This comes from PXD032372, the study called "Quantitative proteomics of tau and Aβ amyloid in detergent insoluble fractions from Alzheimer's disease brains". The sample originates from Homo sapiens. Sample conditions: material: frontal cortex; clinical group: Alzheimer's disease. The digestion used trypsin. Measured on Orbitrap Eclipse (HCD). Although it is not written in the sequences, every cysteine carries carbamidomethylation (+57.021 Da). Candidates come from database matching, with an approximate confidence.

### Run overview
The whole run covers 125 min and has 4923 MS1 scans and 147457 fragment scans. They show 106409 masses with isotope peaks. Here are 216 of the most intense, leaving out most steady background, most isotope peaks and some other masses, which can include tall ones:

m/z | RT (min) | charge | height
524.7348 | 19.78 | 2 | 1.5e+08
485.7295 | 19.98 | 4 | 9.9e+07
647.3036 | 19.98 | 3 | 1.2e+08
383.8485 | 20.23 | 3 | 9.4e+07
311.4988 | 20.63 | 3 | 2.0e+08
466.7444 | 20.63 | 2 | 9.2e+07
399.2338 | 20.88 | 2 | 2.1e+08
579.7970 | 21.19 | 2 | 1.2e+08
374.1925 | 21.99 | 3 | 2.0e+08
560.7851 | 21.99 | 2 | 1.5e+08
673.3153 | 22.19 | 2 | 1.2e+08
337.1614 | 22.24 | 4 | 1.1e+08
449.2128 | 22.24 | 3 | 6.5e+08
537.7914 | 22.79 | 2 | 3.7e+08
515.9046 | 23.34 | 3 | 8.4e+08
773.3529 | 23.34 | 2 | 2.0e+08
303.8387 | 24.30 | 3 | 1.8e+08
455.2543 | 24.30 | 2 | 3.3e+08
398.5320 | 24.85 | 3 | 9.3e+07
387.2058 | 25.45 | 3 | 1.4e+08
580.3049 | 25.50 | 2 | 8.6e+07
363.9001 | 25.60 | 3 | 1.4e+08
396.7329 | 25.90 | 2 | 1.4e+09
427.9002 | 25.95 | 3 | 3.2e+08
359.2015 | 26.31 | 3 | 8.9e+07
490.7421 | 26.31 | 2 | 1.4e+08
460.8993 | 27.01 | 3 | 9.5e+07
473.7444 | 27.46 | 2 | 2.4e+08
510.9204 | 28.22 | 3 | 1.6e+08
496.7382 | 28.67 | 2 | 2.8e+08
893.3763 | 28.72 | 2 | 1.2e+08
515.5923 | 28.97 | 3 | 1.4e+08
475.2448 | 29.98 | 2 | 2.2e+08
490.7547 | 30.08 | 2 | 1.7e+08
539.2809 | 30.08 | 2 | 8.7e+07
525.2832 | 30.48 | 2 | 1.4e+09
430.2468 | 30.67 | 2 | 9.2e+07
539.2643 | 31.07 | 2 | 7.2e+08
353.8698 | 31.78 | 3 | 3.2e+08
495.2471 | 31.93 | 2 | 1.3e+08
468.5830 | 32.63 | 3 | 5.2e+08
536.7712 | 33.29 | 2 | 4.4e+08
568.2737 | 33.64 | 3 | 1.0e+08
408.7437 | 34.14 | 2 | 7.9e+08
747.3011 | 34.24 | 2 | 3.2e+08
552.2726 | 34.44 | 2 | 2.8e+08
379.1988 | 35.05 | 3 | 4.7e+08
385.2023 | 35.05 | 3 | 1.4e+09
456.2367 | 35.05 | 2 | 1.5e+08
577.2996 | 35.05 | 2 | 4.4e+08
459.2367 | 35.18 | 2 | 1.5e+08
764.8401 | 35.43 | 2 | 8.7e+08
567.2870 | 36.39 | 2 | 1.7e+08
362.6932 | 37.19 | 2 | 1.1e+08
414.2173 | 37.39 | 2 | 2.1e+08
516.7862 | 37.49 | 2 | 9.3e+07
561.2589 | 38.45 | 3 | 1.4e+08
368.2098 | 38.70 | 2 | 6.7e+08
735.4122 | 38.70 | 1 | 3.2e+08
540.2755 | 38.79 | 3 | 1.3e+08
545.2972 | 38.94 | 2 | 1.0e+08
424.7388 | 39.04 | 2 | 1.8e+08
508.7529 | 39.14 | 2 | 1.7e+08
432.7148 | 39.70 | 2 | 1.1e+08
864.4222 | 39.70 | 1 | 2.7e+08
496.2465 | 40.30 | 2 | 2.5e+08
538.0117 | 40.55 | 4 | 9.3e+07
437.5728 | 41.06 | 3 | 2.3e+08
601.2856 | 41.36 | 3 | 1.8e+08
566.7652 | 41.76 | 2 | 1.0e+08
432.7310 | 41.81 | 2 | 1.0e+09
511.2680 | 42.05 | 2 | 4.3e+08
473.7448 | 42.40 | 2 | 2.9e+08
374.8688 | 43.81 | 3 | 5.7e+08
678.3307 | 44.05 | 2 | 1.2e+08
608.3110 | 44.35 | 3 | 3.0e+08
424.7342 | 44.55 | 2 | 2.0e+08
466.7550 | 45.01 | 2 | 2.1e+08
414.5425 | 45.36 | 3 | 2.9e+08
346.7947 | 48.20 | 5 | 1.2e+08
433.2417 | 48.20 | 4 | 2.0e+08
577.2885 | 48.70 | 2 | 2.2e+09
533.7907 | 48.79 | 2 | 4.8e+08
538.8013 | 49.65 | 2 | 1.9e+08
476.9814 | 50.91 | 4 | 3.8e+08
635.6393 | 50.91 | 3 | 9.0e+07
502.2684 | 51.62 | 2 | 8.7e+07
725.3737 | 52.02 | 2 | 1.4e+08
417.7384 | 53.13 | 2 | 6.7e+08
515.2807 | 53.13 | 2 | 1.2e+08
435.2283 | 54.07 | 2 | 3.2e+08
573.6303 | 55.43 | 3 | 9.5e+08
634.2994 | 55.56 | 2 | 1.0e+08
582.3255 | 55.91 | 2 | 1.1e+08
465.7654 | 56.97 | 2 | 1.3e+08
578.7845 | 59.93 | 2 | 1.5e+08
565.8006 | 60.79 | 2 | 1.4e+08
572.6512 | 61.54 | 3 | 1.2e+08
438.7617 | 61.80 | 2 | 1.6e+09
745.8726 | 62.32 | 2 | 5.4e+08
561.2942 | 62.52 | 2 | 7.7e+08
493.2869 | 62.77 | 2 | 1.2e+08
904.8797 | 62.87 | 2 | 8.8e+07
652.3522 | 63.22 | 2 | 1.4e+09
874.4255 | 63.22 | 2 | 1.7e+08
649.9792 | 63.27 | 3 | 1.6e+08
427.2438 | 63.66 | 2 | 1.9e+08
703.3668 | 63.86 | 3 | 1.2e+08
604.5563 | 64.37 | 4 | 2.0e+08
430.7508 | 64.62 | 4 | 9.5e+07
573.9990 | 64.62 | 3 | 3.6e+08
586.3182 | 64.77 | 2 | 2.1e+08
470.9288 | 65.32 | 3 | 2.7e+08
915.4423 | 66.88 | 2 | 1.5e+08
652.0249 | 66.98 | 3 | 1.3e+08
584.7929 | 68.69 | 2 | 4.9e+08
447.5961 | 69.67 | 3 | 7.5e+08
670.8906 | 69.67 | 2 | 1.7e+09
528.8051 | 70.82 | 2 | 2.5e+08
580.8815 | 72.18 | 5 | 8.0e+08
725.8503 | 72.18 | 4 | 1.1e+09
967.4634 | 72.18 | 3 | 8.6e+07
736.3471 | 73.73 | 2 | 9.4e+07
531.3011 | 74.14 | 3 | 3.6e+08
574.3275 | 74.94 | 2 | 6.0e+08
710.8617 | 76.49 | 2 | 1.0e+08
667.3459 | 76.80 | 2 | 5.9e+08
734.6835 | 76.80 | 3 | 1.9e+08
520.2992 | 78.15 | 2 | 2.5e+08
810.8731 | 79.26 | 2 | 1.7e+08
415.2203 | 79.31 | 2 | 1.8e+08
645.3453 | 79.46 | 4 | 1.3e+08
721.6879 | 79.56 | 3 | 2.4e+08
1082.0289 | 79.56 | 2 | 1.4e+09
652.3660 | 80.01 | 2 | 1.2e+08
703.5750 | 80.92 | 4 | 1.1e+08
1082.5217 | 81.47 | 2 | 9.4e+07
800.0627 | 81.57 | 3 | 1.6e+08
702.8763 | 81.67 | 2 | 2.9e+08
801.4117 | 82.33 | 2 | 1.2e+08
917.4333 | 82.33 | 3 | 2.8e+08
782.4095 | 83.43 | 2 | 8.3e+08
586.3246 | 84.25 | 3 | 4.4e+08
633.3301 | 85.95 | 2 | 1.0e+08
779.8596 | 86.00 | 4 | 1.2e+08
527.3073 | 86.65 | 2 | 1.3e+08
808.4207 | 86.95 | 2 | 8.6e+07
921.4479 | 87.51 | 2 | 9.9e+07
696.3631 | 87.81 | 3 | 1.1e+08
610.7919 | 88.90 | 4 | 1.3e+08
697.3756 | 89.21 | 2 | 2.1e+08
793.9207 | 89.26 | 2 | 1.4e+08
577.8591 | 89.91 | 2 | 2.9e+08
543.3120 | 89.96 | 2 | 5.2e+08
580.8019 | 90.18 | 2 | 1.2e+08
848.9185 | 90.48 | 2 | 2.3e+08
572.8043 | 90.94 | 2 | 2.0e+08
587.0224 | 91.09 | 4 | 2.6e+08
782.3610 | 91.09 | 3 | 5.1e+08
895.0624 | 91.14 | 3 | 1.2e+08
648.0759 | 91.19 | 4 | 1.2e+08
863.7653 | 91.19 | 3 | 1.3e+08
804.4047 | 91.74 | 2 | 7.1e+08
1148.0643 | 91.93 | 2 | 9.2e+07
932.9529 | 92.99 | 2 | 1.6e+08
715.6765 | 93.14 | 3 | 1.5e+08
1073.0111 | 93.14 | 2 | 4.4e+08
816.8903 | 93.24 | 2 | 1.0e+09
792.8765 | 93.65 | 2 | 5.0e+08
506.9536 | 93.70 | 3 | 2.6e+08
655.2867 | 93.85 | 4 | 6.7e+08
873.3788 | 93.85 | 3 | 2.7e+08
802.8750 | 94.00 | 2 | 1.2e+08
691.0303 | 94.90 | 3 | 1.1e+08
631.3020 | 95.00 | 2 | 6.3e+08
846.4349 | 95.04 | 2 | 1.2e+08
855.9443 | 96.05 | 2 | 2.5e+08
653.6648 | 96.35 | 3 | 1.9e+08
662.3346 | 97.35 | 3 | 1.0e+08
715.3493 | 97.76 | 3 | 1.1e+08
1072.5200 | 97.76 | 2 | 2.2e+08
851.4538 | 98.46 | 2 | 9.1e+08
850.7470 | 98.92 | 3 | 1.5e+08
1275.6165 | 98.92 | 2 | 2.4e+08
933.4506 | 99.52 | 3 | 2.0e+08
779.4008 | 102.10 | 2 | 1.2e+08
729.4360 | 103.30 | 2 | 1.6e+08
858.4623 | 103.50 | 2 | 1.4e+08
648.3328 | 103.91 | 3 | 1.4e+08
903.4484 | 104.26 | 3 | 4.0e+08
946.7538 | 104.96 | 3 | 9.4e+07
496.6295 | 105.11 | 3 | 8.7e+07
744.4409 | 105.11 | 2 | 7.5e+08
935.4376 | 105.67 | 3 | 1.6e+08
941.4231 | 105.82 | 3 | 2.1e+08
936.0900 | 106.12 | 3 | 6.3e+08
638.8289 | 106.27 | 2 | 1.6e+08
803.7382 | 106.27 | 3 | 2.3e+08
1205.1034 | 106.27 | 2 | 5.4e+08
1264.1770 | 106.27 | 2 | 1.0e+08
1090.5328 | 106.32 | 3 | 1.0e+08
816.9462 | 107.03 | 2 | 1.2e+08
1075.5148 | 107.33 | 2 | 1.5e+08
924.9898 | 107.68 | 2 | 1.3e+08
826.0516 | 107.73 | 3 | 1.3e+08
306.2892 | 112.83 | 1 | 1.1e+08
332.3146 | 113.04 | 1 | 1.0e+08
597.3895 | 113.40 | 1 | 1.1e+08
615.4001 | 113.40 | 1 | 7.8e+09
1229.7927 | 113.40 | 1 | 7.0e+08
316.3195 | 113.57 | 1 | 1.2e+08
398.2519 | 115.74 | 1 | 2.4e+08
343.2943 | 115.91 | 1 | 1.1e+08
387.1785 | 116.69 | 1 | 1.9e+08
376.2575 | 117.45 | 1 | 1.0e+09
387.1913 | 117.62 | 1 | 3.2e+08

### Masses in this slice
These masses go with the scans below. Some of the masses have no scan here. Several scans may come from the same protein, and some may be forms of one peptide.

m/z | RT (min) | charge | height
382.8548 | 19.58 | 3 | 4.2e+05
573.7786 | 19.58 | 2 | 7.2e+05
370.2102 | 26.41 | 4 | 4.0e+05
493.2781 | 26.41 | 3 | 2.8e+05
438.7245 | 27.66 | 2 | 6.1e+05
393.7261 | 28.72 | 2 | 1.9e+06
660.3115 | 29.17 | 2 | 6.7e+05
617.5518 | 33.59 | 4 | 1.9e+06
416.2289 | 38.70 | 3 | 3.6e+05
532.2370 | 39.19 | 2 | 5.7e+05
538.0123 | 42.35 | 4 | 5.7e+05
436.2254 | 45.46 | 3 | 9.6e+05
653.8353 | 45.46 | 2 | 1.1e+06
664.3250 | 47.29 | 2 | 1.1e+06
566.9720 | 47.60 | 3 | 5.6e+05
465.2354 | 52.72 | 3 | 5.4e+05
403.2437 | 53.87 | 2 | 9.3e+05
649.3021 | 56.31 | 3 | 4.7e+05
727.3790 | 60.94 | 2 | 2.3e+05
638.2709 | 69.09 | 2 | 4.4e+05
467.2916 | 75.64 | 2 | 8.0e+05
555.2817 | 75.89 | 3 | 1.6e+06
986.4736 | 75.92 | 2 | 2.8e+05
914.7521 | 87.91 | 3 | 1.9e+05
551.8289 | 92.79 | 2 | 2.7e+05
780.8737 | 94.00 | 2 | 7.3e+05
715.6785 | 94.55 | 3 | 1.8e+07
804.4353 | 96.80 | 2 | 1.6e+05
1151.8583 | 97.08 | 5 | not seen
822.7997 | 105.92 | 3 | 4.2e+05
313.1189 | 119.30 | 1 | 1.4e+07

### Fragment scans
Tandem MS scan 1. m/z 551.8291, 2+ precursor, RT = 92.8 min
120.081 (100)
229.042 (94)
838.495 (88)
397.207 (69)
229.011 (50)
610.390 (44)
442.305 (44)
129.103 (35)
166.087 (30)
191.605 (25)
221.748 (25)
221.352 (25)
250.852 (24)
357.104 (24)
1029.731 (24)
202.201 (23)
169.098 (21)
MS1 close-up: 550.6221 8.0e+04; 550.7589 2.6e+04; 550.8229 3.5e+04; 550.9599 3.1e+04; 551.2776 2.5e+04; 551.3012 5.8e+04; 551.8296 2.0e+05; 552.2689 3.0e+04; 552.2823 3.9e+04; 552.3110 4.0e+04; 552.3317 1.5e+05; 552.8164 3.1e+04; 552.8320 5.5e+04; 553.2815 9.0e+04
Matches:
* KTVIPALDVF (0.90)
From: Membrane-associated phosphatidylinositol transfer protein 2 (PITPNM2, Q9BZ72)
Explained peaks:
  120.081 imm F
  838.495 b8
  397.207 int(PALD)
  610.390 b6
  442.305 b4
  166.087 y1
  169.098 int(PA)

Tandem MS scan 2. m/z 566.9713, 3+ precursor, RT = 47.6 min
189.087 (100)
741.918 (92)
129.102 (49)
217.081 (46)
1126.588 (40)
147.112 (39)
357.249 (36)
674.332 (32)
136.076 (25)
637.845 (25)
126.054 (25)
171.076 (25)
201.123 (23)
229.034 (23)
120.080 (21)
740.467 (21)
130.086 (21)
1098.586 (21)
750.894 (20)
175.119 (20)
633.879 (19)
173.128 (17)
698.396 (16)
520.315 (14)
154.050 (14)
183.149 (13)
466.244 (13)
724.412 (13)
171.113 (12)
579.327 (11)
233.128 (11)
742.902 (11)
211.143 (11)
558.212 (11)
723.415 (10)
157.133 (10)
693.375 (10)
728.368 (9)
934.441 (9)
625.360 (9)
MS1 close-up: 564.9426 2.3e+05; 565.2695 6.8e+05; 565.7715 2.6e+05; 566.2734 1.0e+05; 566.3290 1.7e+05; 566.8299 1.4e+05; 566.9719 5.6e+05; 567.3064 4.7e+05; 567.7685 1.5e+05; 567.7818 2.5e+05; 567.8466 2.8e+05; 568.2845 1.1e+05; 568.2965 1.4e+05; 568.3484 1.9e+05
Matches:
* SESENIQRPTSLPLK (0.90)
From: Isoform 7 of 3',5'-cyclic-AMP phosphodiesterase 4D (PDE4D, Q08499-11)
Explained peaks:
  189.087 a2
  741.918 y13++
  129.102 y1-H2O
  217.081 b2
  147.112 y1
  357.249 y3
  201.123 int(SL)
  130.086 y1-NH3
  633.879 y11++
  173.128 int(SL-CO)
  698.396 y12++
  520.315 y9++
  183.149 int(LP-CO)
  211.143 int(LP)
  625.360 y11-NH3++

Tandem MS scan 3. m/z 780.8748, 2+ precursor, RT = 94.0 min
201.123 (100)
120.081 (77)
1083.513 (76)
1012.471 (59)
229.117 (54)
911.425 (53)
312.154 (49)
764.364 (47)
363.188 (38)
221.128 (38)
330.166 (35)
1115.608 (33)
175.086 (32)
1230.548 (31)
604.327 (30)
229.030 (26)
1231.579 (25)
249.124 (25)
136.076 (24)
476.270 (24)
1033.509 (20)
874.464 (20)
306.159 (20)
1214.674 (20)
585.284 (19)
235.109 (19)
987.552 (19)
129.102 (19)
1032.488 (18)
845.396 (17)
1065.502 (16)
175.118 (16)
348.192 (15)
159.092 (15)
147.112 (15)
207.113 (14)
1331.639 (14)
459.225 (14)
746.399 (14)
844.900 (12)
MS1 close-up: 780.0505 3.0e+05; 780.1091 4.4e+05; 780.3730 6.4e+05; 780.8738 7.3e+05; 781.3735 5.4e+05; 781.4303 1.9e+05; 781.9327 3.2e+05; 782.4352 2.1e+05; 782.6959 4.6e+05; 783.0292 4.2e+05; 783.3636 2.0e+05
Matches:
* DLTFATFCGAISEK selected as M+1 (0.99)
From: Kinase non-catalytic C-lobe domain-containing protein 1 (KNDC1, Q76NI1)
Explained peaks:
  201.123 a2
  120.081 imm F
  1083.513 y10
  1012.471 y9
  229.117 b2
  911.425 y8
  312.154 b3-H2O
  764.364 y7
  363.188 y3
  221.128 int(TF-CO)
  330.166 b3
  604.327 y6
  249.124 int(TF)
  476.270 y4
  129.102 y1-H2O
  1065.502 y10-H2O
  147.112 y1
  1331.639 y12
  459.225 b4-H2O

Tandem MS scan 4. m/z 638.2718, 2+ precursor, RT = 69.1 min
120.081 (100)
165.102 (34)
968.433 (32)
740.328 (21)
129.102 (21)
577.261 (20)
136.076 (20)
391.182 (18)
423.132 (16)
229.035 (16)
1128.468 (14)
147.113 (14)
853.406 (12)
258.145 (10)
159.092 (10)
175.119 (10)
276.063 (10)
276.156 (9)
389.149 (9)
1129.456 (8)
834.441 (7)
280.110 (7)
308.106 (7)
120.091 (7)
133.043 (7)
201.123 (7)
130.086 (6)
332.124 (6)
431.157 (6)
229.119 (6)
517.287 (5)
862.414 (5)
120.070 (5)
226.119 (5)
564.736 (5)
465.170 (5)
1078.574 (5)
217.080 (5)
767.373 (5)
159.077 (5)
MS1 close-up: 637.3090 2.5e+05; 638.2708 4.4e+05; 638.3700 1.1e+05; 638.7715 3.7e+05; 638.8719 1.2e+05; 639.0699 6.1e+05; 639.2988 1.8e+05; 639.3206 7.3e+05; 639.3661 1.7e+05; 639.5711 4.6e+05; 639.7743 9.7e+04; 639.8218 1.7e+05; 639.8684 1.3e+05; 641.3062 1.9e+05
Matches:
* FCDLYWDEK (0.99)
From: Kinase non-catalytic C-lobe domain-containing protein 1 (KNDC1, Q76NI1)
Explained peaks:
  120.081 imm F
  968.433 y7
  740.328 y5
  129.102 y1-H2O
  577.261 y4
  136.076 imm Y
  391.182 y3
  423.132 b3
  1128.468 y8
  147.113 y1
  853.406 y6
  258.145 y2-H2O
  159.092 imm W
  276.063 int(CD)
  276.156 y2
  389.149 int(CDL)
  280.110 a2
  308.106 b2
  133.043 imm C(cam)
  201.123 int(DL-CO)
  130.086 y1-NH3
  431.157 int(WDE)
  229.119 int(DL)
  564.736 y8++

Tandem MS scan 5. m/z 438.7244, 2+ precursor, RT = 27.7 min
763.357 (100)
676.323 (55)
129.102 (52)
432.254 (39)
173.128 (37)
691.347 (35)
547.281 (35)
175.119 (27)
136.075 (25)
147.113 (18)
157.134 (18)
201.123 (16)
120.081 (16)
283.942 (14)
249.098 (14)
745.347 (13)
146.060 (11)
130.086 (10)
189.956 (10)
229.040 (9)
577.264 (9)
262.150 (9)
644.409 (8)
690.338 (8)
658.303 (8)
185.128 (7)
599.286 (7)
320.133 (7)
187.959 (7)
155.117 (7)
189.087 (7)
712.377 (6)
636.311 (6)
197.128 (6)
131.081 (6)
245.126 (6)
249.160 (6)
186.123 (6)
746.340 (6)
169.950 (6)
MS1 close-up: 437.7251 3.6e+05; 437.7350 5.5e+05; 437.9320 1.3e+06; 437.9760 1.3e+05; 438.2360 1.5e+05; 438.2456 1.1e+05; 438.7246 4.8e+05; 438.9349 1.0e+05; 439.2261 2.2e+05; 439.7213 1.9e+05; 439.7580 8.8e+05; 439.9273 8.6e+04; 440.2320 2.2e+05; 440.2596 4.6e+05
Matches:
* LSEDGISR (0.99)
From: Kinase non-catalytic C-lobe domain-containing protein 1 (KNDC1, Q76NI1)
Explained peaks:
  763.357 y7
  676.323 y6
  432.254 y4
  173.128 a2
  547.281 y5
  175.119 y1
  201.123 b2
  745.347 y7-H2O
  262.150 y2
  245.126 y2-NH3

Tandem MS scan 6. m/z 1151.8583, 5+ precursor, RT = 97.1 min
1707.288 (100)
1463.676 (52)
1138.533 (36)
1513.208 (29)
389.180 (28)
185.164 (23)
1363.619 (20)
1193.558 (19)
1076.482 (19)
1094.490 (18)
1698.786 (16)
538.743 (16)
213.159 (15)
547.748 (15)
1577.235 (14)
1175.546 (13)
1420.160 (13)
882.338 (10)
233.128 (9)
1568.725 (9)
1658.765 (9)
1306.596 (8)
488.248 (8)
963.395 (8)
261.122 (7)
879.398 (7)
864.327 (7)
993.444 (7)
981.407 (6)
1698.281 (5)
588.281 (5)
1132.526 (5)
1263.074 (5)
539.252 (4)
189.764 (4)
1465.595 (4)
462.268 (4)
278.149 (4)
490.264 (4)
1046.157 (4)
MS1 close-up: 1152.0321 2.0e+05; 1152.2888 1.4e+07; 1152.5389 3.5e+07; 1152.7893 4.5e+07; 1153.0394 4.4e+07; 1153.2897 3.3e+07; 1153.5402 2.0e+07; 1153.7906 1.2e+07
Matches: unknown

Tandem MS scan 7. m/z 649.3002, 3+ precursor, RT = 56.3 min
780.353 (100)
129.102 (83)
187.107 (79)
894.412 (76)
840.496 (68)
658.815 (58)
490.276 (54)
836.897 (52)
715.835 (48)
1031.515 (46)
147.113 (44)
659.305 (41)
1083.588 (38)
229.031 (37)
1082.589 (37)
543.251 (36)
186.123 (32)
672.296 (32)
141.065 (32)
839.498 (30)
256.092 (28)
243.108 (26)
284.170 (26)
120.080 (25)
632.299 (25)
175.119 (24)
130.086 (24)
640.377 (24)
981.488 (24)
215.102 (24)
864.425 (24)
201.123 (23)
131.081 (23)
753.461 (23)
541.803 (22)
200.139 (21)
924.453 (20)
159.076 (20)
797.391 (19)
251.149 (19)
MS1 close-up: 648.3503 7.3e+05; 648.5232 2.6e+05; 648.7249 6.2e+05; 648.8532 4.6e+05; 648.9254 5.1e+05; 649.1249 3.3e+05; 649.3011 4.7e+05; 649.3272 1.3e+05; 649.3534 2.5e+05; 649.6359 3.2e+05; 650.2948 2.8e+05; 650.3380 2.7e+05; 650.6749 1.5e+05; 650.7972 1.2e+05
Matches:
* GTDLENPREAEEDARPF (0.90)
From: Kinase non-catalytic C-lobe domain-containing protein 1 (KNDC1, Q76NI1)
Explained peaks:
  780.353 y13++
  894.412 y15++
  658.815 y11++
  490.276 y4
  836.897 y14++
  715.835 y12++
  141.065 b2-H2O
  256.092 b3-H2O
  120.080 imm F
  131.081 a2
  159.076 b2

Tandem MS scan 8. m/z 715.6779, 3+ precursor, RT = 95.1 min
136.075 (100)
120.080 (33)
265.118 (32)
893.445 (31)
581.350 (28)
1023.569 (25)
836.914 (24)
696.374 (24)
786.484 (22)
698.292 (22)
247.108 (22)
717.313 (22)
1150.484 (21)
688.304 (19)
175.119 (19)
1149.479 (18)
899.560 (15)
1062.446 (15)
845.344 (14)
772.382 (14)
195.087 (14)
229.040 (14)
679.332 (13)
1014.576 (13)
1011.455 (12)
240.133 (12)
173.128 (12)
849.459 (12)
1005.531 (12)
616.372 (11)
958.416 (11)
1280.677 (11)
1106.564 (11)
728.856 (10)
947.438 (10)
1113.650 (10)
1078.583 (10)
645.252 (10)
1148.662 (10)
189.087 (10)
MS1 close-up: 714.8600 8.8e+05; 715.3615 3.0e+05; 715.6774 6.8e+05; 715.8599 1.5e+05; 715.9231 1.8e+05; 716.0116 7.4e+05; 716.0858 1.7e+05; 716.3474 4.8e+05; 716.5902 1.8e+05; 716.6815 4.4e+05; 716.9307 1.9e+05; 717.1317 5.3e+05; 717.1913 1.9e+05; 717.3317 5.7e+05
Matches: no reliable match

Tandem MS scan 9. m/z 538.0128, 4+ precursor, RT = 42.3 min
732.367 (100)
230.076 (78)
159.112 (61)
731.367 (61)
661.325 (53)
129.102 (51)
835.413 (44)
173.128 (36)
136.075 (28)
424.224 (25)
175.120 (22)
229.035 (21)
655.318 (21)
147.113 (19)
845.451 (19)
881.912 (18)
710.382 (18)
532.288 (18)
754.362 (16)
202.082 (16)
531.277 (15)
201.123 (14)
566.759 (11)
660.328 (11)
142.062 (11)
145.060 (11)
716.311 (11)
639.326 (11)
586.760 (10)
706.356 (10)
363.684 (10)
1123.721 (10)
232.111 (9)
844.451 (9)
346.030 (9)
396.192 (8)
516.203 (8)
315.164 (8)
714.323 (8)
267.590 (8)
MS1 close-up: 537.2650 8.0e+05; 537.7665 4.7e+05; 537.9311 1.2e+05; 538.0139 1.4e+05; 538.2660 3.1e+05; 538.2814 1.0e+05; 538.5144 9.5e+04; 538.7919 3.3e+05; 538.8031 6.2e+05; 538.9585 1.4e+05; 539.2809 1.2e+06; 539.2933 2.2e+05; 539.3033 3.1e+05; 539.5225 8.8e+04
Matches: no confident match

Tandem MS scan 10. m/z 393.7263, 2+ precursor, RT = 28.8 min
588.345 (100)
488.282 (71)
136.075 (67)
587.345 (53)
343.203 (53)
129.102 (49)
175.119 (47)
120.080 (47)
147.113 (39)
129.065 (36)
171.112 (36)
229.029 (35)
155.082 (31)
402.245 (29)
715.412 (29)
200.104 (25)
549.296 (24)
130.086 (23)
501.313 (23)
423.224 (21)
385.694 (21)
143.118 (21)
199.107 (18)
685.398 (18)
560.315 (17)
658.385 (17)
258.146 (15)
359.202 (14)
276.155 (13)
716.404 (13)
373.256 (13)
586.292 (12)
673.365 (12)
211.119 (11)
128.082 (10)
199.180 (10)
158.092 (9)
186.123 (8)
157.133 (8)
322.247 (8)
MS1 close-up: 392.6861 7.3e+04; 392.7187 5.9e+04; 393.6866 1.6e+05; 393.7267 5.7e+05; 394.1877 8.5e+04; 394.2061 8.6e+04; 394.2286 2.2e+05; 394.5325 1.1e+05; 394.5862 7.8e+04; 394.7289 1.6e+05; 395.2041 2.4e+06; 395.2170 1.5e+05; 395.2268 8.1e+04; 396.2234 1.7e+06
Matches:
* AGAVDVVR (0.99)
From: Membrane-associated phosphatidylinositol transfer protein 2 (PITPNM2, Q9BZ72) (or a close relative)
Explained peaks:
  488.282 y4
  587.345 y5
  175.119 y1
  129.065 b2
  715.412 y7
  200.104 b3
  658.385 y6
  373.256 y3
  158.092 y1-NH3

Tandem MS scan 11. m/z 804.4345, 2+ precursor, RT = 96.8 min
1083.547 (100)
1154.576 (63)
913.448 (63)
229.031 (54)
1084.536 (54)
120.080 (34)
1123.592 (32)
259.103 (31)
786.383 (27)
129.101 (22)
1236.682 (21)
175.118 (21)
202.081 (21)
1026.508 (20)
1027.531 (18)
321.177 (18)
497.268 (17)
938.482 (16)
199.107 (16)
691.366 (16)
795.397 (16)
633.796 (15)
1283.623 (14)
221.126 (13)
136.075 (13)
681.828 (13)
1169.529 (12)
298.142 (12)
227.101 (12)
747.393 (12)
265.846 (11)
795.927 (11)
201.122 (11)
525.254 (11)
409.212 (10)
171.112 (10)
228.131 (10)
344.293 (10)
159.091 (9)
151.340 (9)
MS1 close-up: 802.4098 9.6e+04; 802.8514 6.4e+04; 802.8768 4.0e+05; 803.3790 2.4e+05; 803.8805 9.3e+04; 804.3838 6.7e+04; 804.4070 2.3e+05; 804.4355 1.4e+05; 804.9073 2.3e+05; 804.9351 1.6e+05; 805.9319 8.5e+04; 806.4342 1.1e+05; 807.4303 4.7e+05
Matches:
* NSGLLGKLEDFISSK (0.99)
From: Kinase non-catalytic C-lobe domain-containing protein 1 (KNDC1, Q76NI1)
Explained peaks:
  120.080 imm F
  1123.592 y10
  259.103 b3
  129.101 y1-H2O
  1236.682 y11
  202.081 b2
  1027.531 b10
  321.177 y3
  938.482 y8
  795.927 p-NH3++
Likely co-fragmented peptide: LGGPEAGLGEYLFER (2+), giving b2 171.112, y1 175.118, b3 228.131, y9 1083.547, y10 1154.576, y11 1283.623

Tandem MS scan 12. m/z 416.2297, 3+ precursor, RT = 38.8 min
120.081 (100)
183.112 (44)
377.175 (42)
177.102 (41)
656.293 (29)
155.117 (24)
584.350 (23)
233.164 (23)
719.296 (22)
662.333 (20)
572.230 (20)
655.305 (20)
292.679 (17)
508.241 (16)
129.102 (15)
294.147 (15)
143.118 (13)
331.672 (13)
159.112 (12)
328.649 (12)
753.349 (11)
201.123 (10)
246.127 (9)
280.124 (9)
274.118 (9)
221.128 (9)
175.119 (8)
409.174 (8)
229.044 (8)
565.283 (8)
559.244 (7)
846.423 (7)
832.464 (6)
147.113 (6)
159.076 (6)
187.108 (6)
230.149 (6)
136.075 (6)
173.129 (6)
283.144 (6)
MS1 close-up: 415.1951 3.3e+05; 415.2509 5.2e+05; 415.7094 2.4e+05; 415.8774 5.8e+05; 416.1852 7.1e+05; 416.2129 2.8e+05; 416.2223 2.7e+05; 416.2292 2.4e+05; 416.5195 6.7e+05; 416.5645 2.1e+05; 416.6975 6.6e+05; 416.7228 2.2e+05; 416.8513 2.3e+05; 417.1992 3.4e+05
Matches:
* EVSVFTPSKPR (0.90)
From: Membrane-associated phosphatidylinositol transfer protein 2 (PITPNM2, Q9BZ72)
Explained peaks:
  120.081 imm F
  584.350 y5
  292.679 y5++
  201.123 a2
  175.119 y1
  832.464 y7

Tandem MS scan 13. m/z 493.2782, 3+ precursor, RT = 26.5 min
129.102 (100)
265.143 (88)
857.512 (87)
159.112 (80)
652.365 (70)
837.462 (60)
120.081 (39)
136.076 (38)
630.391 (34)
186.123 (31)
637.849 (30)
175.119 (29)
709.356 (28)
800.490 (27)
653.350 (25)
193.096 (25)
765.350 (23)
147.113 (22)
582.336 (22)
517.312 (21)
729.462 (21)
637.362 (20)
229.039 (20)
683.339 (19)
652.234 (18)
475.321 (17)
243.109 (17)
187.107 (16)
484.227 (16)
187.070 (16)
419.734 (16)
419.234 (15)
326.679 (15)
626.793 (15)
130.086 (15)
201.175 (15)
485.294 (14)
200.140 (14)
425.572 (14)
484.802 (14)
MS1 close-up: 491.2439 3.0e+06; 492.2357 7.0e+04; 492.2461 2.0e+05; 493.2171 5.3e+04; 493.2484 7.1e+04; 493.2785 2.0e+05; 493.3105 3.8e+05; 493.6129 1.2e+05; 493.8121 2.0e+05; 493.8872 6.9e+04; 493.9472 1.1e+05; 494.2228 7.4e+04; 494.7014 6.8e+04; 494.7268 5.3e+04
Matches:
* SVQNLVGKPSHGVR (0.90)
From: Leucine-rich repeat-containing protein 7 (LRRC7, Q96NW7)
Explained peaks:
  159.112 a2
  837.462 y8
  637.849 y12-NH3++
  175.119 y1
  582.336 y11++
  637.362 y12-H2O++
  187.107 b2
  419.734 y8++ isotope
  419.234 y8++
  326.679 y6++

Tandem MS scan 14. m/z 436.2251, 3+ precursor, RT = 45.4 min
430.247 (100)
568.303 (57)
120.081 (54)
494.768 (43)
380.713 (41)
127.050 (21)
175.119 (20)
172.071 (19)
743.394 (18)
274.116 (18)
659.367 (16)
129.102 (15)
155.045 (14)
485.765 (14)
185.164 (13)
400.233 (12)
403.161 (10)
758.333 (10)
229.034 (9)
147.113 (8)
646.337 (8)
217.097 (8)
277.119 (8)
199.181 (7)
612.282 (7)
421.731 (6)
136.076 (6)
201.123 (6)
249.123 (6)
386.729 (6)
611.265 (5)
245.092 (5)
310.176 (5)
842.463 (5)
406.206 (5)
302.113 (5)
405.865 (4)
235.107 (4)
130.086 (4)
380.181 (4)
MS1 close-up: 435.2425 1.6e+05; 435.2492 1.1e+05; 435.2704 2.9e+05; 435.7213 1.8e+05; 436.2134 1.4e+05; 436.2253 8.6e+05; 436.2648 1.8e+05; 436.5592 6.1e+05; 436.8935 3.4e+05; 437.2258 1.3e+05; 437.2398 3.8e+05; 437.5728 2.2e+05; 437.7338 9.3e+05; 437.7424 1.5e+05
Matches:
* GNFEVGFRPQR (0.99)
From: Kinase non-catalytic C-lobe domain-containing protein 1 (KNDC1, Q76NI1)
Explained peaks:
  430.247 y7++
  568.303 y9++
  120.081 imm F
  494.768 y8++
  380.713 y6++
  175.119 y1
  172.071 b2
  743.394 y6-NH3
  155.045 b2-NH3
  485.765 y8-H2O++
  400.233 y3
  277.119 int(FE)
  421.731 y7-NH3++
  249.123 int(FE-CO)
  842.463 y7-NH3
  302.113 b3-NH3

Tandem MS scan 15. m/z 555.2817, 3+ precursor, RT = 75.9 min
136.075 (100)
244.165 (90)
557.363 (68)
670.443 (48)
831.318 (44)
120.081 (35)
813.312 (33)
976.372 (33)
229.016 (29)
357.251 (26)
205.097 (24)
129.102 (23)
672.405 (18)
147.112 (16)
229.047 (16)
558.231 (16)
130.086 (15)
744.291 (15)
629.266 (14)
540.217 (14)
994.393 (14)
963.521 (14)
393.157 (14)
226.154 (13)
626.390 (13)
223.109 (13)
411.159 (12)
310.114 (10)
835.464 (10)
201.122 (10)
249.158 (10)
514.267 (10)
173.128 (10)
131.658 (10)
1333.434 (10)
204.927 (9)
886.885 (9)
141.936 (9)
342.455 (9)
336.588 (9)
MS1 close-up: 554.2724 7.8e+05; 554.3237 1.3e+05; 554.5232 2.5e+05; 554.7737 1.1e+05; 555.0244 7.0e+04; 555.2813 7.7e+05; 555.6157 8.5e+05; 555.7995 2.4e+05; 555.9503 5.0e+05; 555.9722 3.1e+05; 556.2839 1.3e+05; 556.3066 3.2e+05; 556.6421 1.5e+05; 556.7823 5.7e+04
Matches:
* GDHTFADSYITVLPK (0.99)
From: Membrane-associated phosphatidylinositol transfer protein 2 (PITPNM2, Q9BZ72)
Explained peaks:
  136.075 imm Y
  244.165 y2
  557.363 y5
  670.443 y6
  831.318 b8
  120.081 imm F
  813.312 b8-H2O
  976.372 b9-H2O
  357.251 y3
  129.102 y1-H2O
  147.112 y1
  558.231 b5
  130.086 y1-NH3
  744.291 b7
  629.266 b6
  540.217 b5-H2O
  994.393 b9
  393.157 b4-H2O
  226.154 y2-H2O
  411.159 b4
  310.114 b3
  201.122 int(TV)
  173.128 int(TV-CO)

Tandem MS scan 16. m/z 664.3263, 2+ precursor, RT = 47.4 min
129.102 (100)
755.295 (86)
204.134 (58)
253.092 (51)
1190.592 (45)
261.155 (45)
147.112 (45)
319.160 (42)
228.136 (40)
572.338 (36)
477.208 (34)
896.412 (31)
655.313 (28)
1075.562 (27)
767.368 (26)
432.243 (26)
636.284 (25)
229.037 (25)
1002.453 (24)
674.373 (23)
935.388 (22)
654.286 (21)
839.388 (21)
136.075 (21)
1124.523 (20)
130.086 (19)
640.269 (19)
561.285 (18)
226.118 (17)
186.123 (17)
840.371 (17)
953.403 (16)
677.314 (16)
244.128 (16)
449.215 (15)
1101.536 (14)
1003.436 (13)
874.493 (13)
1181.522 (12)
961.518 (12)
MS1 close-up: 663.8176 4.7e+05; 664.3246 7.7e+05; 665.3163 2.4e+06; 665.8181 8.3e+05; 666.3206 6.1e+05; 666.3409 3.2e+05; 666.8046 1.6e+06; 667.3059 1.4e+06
Matches:
* HDNSSILELDGK (0.99)
From: Membrane-associated phosphatidylinositol transfer protein 2 (PITPNM2, Q9BZ72)
Explained peaks:
  129.102 y1-H2O
  204.134 y2
  253.092 b2
  1190.592 y11
  147.112 y1
  319.160 y3
  896.412 b8
  655.313 p-H2O++
  1075.562 y10
  767.368 b7
  432.243 y4
  636.284 b6-H2O
  674.373 y6
  654.286 b6
  1124.523 b10
  130.086 y1-NH3
  561.285 y5
  186.123 y2-H2O
  874.493 y8
  1181.522 b11
  961.518 y9

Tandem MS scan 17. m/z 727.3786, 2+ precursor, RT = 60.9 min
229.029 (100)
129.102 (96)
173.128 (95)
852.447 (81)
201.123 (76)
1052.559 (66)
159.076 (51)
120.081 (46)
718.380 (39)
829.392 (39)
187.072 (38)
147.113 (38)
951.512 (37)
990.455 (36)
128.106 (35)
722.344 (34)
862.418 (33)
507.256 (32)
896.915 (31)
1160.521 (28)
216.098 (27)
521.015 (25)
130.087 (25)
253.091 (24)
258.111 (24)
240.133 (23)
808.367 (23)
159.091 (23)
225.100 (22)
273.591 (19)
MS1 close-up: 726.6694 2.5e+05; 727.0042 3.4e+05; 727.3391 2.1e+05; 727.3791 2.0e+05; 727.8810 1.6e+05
Matches:
* QSSVTVTESQFLK (0.90)
From: Leucine-rich repeat-containing protein 7 (LRRC7, Q96NW7)
Explained peaks:
  129.102 y1-H2O
  852.447 y7
  1052.559 y9
  120.081 imm F
  718.380 p-H2O++
  147.113 y1
  951.512 y8
  216.098 b2
  130.087 y1-NH3

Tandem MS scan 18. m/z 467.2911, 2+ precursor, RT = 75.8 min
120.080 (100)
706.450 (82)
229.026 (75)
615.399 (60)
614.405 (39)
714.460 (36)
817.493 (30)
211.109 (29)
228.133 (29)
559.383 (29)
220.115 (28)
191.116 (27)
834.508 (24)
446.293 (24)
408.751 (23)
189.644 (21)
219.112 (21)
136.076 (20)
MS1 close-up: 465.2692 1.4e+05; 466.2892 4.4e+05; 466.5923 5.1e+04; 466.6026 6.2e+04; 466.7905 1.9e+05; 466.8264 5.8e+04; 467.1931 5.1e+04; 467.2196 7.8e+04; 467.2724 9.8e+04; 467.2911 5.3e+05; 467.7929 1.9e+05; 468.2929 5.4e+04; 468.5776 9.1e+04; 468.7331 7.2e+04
Matches:
* VQFLSLVK (0.99)
From: Kinase non-catalytic C-lobe domain-containing protein 1 (KNDC1, Q76NI1)
Explained peaks:
  120.080 imm F
  706.450 y6
  817.493 y7-NH3
  211.109 b2-NH3
  228.133 b2
  559.383 y5
  834.508 y7
  446.293 y4
  408.751 y7-H2O++

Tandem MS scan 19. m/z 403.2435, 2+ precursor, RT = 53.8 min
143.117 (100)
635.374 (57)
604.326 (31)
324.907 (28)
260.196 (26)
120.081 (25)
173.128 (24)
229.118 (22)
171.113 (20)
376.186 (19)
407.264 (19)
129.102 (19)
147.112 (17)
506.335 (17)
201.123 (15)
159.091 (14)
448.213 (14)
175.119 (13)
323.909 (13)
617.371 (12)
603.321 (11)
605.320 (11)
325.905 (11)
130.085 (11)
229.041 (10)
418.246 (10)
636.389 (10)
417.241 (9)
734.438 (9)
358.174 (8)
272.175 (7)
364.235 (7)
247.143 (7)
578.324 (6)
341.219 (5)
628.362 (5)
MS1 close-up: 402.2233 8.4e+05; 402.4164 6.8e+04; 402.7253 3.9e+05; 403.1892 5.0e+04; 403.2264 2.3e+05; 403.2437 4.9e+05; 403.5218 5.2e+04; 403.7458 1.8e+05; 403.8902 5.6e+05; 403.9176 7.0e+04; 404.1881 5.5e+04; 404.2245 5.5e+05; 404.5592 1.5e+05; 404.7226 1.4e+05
Matches:
* AVEVFLK (0.99)
From: Kinase non-catalytic C-lobe domain-containing protein 1 (KNDC1, Q76NI1)
Explained peaks:
  143.117 a2
  635.374 y5
  260.196 y2
  120.081 imm F
  229.118 int(VE)
  171.113 b2
  376.186 int(EVF)
  407.264 y3
  129.102 y1-H2O
  147.112 y1
  506.335 y4
  201.123 int(VE-CO)
  617.371 y5-H2O
  130.085 y1-NH3
  734.438 y6
  358.174 int(EVF-H2O)
  247.143 int(VF)

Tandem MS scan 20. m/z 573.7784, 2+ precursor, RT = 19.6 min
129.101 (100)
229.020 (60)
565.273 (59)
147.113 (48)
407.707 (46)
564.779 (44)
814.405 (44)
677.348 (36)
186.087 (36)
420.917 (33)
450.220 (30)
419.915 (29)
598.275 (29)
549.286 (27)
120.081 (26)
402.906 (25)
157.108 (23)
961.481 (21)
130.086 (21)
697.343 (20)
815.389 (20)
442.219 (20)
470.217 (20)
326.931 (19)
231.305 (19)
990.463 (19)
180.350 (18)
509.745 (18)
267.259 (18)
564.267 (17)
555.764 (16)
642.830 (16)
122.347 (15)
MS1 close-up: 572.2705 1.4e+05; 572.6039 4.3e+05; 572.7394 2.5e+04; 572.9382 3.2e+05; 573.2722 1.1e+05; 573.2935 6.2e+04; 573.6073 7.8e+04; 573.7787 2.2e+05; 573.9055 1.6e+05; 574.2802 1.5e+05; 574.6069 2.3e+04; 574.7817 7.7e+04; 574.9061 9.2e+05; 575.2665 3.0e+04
Matches:
* ANFHQVSSEK (0.99)
From: Kinase non-catalytic C-lobe domain-containing protein 1 (KNDC1, Q76NI1)
Explained peaks:
  129.101 y1-H2O
  565.273 p-NH3++
  147.113 y1
  407.707 y7++
  564.779 p-H2O++
  814.405 y7
  677.348 y6
  186.087 b2
  450.220 y4
  598.275 b5
  549.286 y5
  120.081 imm F
  961.481 y8
  130.086 y1-NH3
  697.343 b6
  442.219 a4
  470.217 b4

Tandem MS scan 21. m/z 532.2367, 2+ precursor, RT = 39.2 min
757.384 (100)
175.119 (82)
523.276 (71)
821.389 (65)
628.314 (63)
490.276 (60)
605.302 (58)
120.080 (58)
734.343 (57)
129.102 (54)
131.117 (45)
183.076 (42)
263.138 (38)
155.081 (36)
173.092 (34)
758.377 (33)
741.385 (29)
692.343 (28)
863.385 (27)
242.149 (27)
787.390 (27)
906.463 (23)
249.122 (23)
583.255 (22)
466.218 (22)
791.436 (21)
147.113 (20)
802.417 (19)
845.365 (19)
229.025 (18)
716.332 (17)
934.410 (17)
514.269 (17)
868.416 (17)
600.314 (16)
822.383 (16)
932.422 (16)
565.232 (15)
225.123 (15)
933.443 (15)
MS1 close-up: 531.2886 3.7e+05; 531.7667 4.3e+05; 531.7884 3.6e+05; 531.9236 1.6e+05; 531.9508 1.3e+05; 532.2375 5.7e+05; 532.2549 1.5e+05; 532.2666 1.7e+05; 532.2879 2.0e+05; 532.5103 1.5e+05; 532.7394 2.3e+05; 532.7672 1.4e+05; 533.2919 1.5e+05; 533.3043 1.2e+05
Matches:
* EAEEDARPF (0.99)
From: Kinase non-catalytic C-lobe domain-containing protein 1 (KNDC1, Q76NI1)
Explained peaks:
  490.276 y4
  605.302 y5
  120.080 imm F
  734.343 y6
  183.076 b2-H2O
  263.138 y2
  173.092 a2
  863.385 y7
  716.332 y6-H2O

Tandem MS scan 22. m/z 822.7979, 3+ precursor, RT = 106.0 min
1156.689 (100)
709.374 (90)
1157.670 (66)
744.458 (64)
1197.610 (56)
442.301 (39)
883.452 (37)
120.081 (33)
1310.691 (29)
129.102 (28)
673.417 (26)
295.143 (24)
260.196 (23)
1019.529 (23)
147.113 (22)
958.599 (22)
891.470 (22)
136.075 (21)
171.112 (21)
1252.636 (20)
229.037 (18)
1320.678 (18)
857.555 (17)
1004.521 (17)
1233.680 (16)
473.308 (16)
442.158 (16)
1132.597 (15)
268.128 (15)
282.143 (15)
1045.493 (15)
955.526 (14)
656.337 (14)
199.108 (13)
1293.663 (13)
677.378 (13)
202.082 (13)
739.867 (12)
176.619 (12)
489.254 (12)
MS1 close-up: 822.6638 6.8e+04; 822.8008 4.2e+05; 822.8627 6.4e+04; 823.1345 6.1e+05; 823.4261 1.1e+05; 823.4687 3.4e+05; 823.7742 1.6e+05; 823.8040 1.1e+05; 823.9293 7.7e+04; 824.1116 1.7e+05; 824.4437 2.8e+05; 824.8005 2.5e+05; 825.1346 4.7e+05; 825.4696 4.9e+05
Matches:
* KLSIPDNDLSNLPTTIASLVNLK (0.99)
From: Leucine-rich repeat-containing protein 7 (LRRC7, Q96NW7)
Explained peaks:
  1156.689 y11
  744.458 y7
  1197.610 b11
  442.301 b4
  883.452 b8
  1310.691 b12
  129.102 y1-H2O
  673.417 y6
  260.196 y2
  147.113 y1
  958.599 y9
  171.112 int(PT-CO)
  1004.521 y19-NH3++
  473.308 y4
  442.158 int(PDND)
  199.108 int(PT)
  1293.663 b12-NH3
  202.082 int(SN)

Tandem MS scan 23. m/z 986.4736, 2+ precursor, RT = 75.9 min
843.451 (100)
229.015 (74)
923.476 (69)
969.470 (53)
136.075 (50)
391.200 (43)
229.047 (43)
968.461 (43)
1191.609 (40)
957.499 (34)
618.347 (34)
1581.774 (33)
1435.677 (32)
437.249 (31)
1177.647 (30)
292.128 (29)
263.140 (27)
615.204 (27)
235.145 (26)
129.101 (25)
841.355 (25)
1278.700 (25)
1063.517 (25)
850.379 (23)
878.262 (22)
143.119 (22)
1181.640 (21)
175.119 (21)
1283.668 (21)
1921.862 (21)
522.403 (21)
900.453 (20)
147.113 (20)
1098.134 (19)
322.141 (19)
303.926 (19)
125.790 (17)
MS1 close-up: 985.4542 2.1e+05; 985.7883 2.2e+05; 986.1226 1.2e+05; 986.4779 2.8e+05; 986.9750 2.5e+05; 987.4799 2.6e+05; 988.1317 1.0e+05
Matches:
* VYQFDQSFNPQGSVEVK (0.90)
From: Leucine-rich repeat-containing protein 7 (LRRC7, Q96NW7)
Explained peaks:
  843.451 y8
  136.075 imm Y
  391.200 b3
  1191.609 y11
  957.499 y9
  618.347 y6
  1581.774 y14
  263.140 b2
  235.145 a2
  129.101 y1-H2O
  850.379 b7-H2O
  147.113 y1

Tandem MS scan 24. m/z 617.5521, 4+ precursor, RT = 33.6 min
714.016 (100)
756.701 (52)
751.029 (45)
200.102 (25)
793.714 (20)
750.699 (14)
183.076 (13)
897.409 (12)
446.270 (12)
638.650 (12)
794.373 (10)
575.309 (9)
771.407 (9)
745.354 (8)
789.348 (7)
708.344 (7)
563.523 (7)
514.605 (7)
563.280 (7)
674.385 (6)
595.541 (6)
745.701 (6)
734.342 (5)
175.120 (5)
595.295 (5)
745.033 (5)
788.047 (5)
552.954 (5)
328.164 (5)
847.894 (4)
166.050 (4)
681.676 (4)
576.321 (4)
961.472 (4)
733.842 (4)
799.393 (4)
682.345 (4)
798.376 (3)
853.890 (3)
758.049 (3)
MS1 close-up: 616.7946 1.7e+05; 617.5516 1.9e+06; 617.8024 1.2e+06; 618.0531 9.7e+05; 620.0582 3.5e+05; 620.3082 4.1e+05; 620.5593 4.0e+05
Matches:
* AQQPEAGEDRRPAGGASDVEAVTR (0.90)
From: Kinase non-catalytic C-lobe domain-containing protein 1 (KNDC1, Q76NI1)
Explained peaks:
  714.016 y21+++
  756.701 y22+++
  200.102 b2
  183.076 b2-NH3
  897.409 b18++
  446.270 y4
  638.650 y19+++
  575.309 y5
  771.407 y15++
  514.605 y15+++
  674.385 y6
  175.120 y1
  552.954 y16+++
  328.164 b3
  681.676 y20+++
  799.393 y23+++

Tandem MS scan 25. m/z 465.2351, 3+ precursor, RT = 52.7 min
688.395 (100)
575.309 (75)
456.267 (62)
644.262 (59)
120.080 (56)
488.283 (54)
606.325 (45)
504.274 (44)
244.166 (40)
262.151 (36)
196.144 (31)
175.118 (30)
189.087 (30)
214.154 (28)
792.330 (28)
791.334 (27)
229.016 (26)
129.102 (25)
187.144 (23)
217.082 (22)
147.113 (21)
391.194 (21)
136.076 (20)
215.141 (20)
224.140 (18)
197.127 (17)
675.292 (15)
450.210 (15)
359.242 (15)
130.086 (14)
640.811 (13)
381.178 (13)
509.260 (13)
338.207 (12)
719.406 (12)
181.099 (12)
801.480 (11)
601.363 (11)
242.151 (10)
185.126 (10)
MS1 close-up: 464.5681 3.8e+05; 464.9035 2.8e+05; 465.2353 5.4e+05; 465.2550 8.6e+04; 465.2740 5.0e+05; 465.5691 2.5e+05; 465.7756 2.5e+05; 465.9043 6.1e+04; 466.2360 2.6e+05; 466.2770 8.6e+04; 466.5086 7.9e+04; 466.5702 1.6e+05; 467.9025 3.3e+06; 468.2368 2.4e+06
Matches:
* ITYCHLPFQSK (0.99)
From: Syntaxin-binding protein 5-like (STXBP5L, Q9Y2K9)
Explained peaks:
  120.080 imm F
  606.325 y5
  129.102 y1-H2O
  187.144 a2
  147.113 y1
  136.076 imm Y
  215.141 b2
  197.127 b2-H2O
  675.292 b5
  130.086 y1-NH3
  640.811 y10++
  719.406 y6
Likely co-fragmented peptide: ERNEDFIEIAR (3+), giving y1 175.118, y3 359.242, y4 488.283, y5 601.363, b5 644.262, b6 791.334

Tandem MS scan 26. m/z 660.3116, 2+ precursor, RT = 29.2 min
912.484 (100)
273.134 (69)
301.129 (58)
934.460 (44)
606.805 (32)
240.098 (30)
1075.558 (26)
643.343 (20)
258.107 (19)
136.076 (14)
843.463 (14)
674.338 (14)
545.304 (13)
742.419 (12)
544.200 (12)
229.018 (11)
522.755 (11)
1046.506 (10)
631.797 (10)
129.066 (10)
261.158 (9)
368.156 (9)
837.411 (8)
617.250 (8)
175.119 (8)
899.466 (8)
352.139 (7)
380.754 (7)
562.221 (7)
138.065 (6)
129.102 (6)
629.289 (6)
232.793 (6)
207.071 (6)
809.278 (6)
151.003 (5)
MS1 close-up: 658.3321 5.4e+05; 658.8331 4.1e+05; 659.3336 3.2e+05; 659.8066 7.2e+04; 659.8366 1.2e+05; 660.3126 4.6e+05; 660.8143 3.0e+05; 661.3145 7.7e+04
Matches:
* EQQPYEGNINK (0.99)
From: Leucine-rich repeat-containing protein 7 (LRRC7, Q96NW7)
Explained peaks:
  934.460 y8
  240.098 b2-H2O
  258.107 b2
  136.076 imm Y
  674.338 y6
  545.304 y5
  522.755 y9-H2O++
  261.158 y2
  368.156 b3-H2O
  837.411 y7
  129.102 y1-H2O

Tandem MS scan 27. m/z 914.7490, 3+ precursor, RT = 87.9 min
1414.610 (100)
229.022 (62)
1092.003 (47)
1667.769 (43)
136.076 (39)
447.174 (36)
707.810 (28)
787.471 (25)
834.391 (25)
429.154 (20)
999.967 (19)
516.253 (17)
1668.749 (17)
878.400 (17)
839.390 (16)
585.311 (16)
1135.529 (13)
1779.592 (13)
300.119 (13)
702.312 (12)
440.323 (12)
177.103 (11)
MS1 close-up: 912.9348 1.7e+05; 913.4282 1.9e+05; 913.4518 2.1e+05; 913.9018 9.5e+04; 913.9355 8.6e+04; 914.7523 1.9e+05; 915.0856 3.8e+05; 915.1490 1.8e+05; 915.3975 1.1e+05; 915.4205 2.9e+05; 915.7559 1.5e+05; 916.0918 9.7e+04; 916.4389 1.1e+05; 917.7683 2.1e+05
Matches:
* ESTEIPSPFSPGVPWEYHDSNPNR (0.90)
From: Leucine-rich repeat-containing protein 7 (LRRC7, Q96NW7)
Explained peaks:
  1414.610 y11
  1092.003 y19++
  1667.769 y14
  136.076 imm Y
  447.174 b4
  707.810 y11++
  834.391 y14++
  429.154 b4-H2O
  999.967 y17++
  839.390 y7
  300.119 b3-H2O
  702.312 y6

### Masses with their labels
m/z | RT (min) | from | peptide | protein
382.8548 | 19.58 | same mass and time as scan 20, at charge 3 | ANFHQVSSEK | KNDC1
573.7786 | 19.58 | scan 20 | ANFHQVSSEK | KNDC1
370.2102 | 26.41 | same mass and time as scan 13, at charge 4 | SVQNLVGKPSHGVR | LRRC7
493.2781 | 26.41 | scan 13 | SVQNLVGKPSHGVR | LRRC7
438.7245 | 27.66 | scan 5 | LSEDGISR | KNDC1
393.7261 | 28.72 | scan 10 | AGAVDVVR | PITPNM2 (or a close relative)
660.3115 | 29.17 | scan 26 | EQQPYEGNINK | LRRC7
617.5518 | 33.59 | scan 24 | AQQPEAGEDRRPAGGASDVEAVTR | KNDC1
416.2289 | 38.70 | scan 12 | EVSVFTPSKPR | PITPNM2
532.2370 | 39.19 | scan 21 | EAEEDARPF | KNDC1
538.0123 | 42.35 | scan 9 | unlabelled | -
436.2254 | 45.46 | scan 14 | GNFEVGFRPQR | KNDC1
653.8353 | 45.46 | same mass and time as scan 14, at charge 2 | GNFEVGFRPQR | KNDC1
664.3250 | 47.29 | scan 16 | HDNSSILELDGK | PITPNM2
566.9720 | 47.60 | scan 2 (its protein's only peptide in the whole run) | SESENIQRPTSLPLK | PDE4D (rests on one peptide)
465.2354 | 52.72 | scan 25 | ITYCHLPFQSK | STXBP5L
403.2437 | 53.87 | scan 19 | AVEVFLK | KNDC1
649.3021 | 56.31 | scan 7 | GTDLENPREAEEDARPF | KNDC1
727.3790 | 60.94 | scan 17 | QSSVTVTESQFLK | LRRC7
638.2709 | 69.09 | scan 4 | FCDLYWDEK | KNDC1
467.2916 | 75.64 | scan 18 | VQFLSLVK | KNDC1
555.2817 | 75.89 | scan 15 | GDHTFADSYITVLPK | PITPNM2
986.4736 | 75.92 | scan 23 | VYQFDQSFNPQGSVEVK | LRRC7
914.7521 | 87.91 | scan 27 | ESTEIPSPFSPGVPWEYHDSNPNR | LRRC7
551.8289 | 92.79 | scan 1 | KTVIPALDVF | PITPNM2
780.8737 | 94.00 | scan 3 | DLTFATFCGAISEK selected as M+1 | KNDC1
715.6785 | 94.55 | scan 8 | unlabelled | -
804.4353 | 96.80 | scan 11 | NSGLLGKLEDFISSK | KNDC1
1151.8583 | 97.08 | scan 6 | unlabelled | -
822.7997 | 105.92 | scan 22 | KLSIPDNDLSNLPTTIASLVNLK | LRRC7
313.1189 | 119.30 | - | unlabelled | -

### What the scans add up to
- Scans 1, 10, 12, 15 and 16: 5 peptides of Membrane-associated phosphatidylinositol transfer protein 2 (PITPNM2, Q9BZ72). These scans cover residues 737-746, 964-986, 1089-1103 and 1131-1138 of its 1349 residues. 1 of the peptides could also come from a close relative.
- Scans 3, 4, 5, 7, 11, 14, 18, 19, 20, 21 and 24: 11 peptides of Kinase non-catalytic C-lobe domain-containing protein 1 (KNDC1, Q76NI1). These scans cover residues 928-950, 1028-1038, 1045-1068, 1182-1189, 1338-1352, 1381-1397, 1404-1411, 1618-1624 and 1723-1732 of its 1749 residues.
- Scans 13, 17, 22, 23, 26 and 27: 6 peptides of Leucine-rich repeat-containing protein 7 (LRRC7, Q96NW7). These scans cover residues 73-95, 582-595, 880-903, 1027-1043, 1155-1167 and 1392-1402 of its 1537 residues.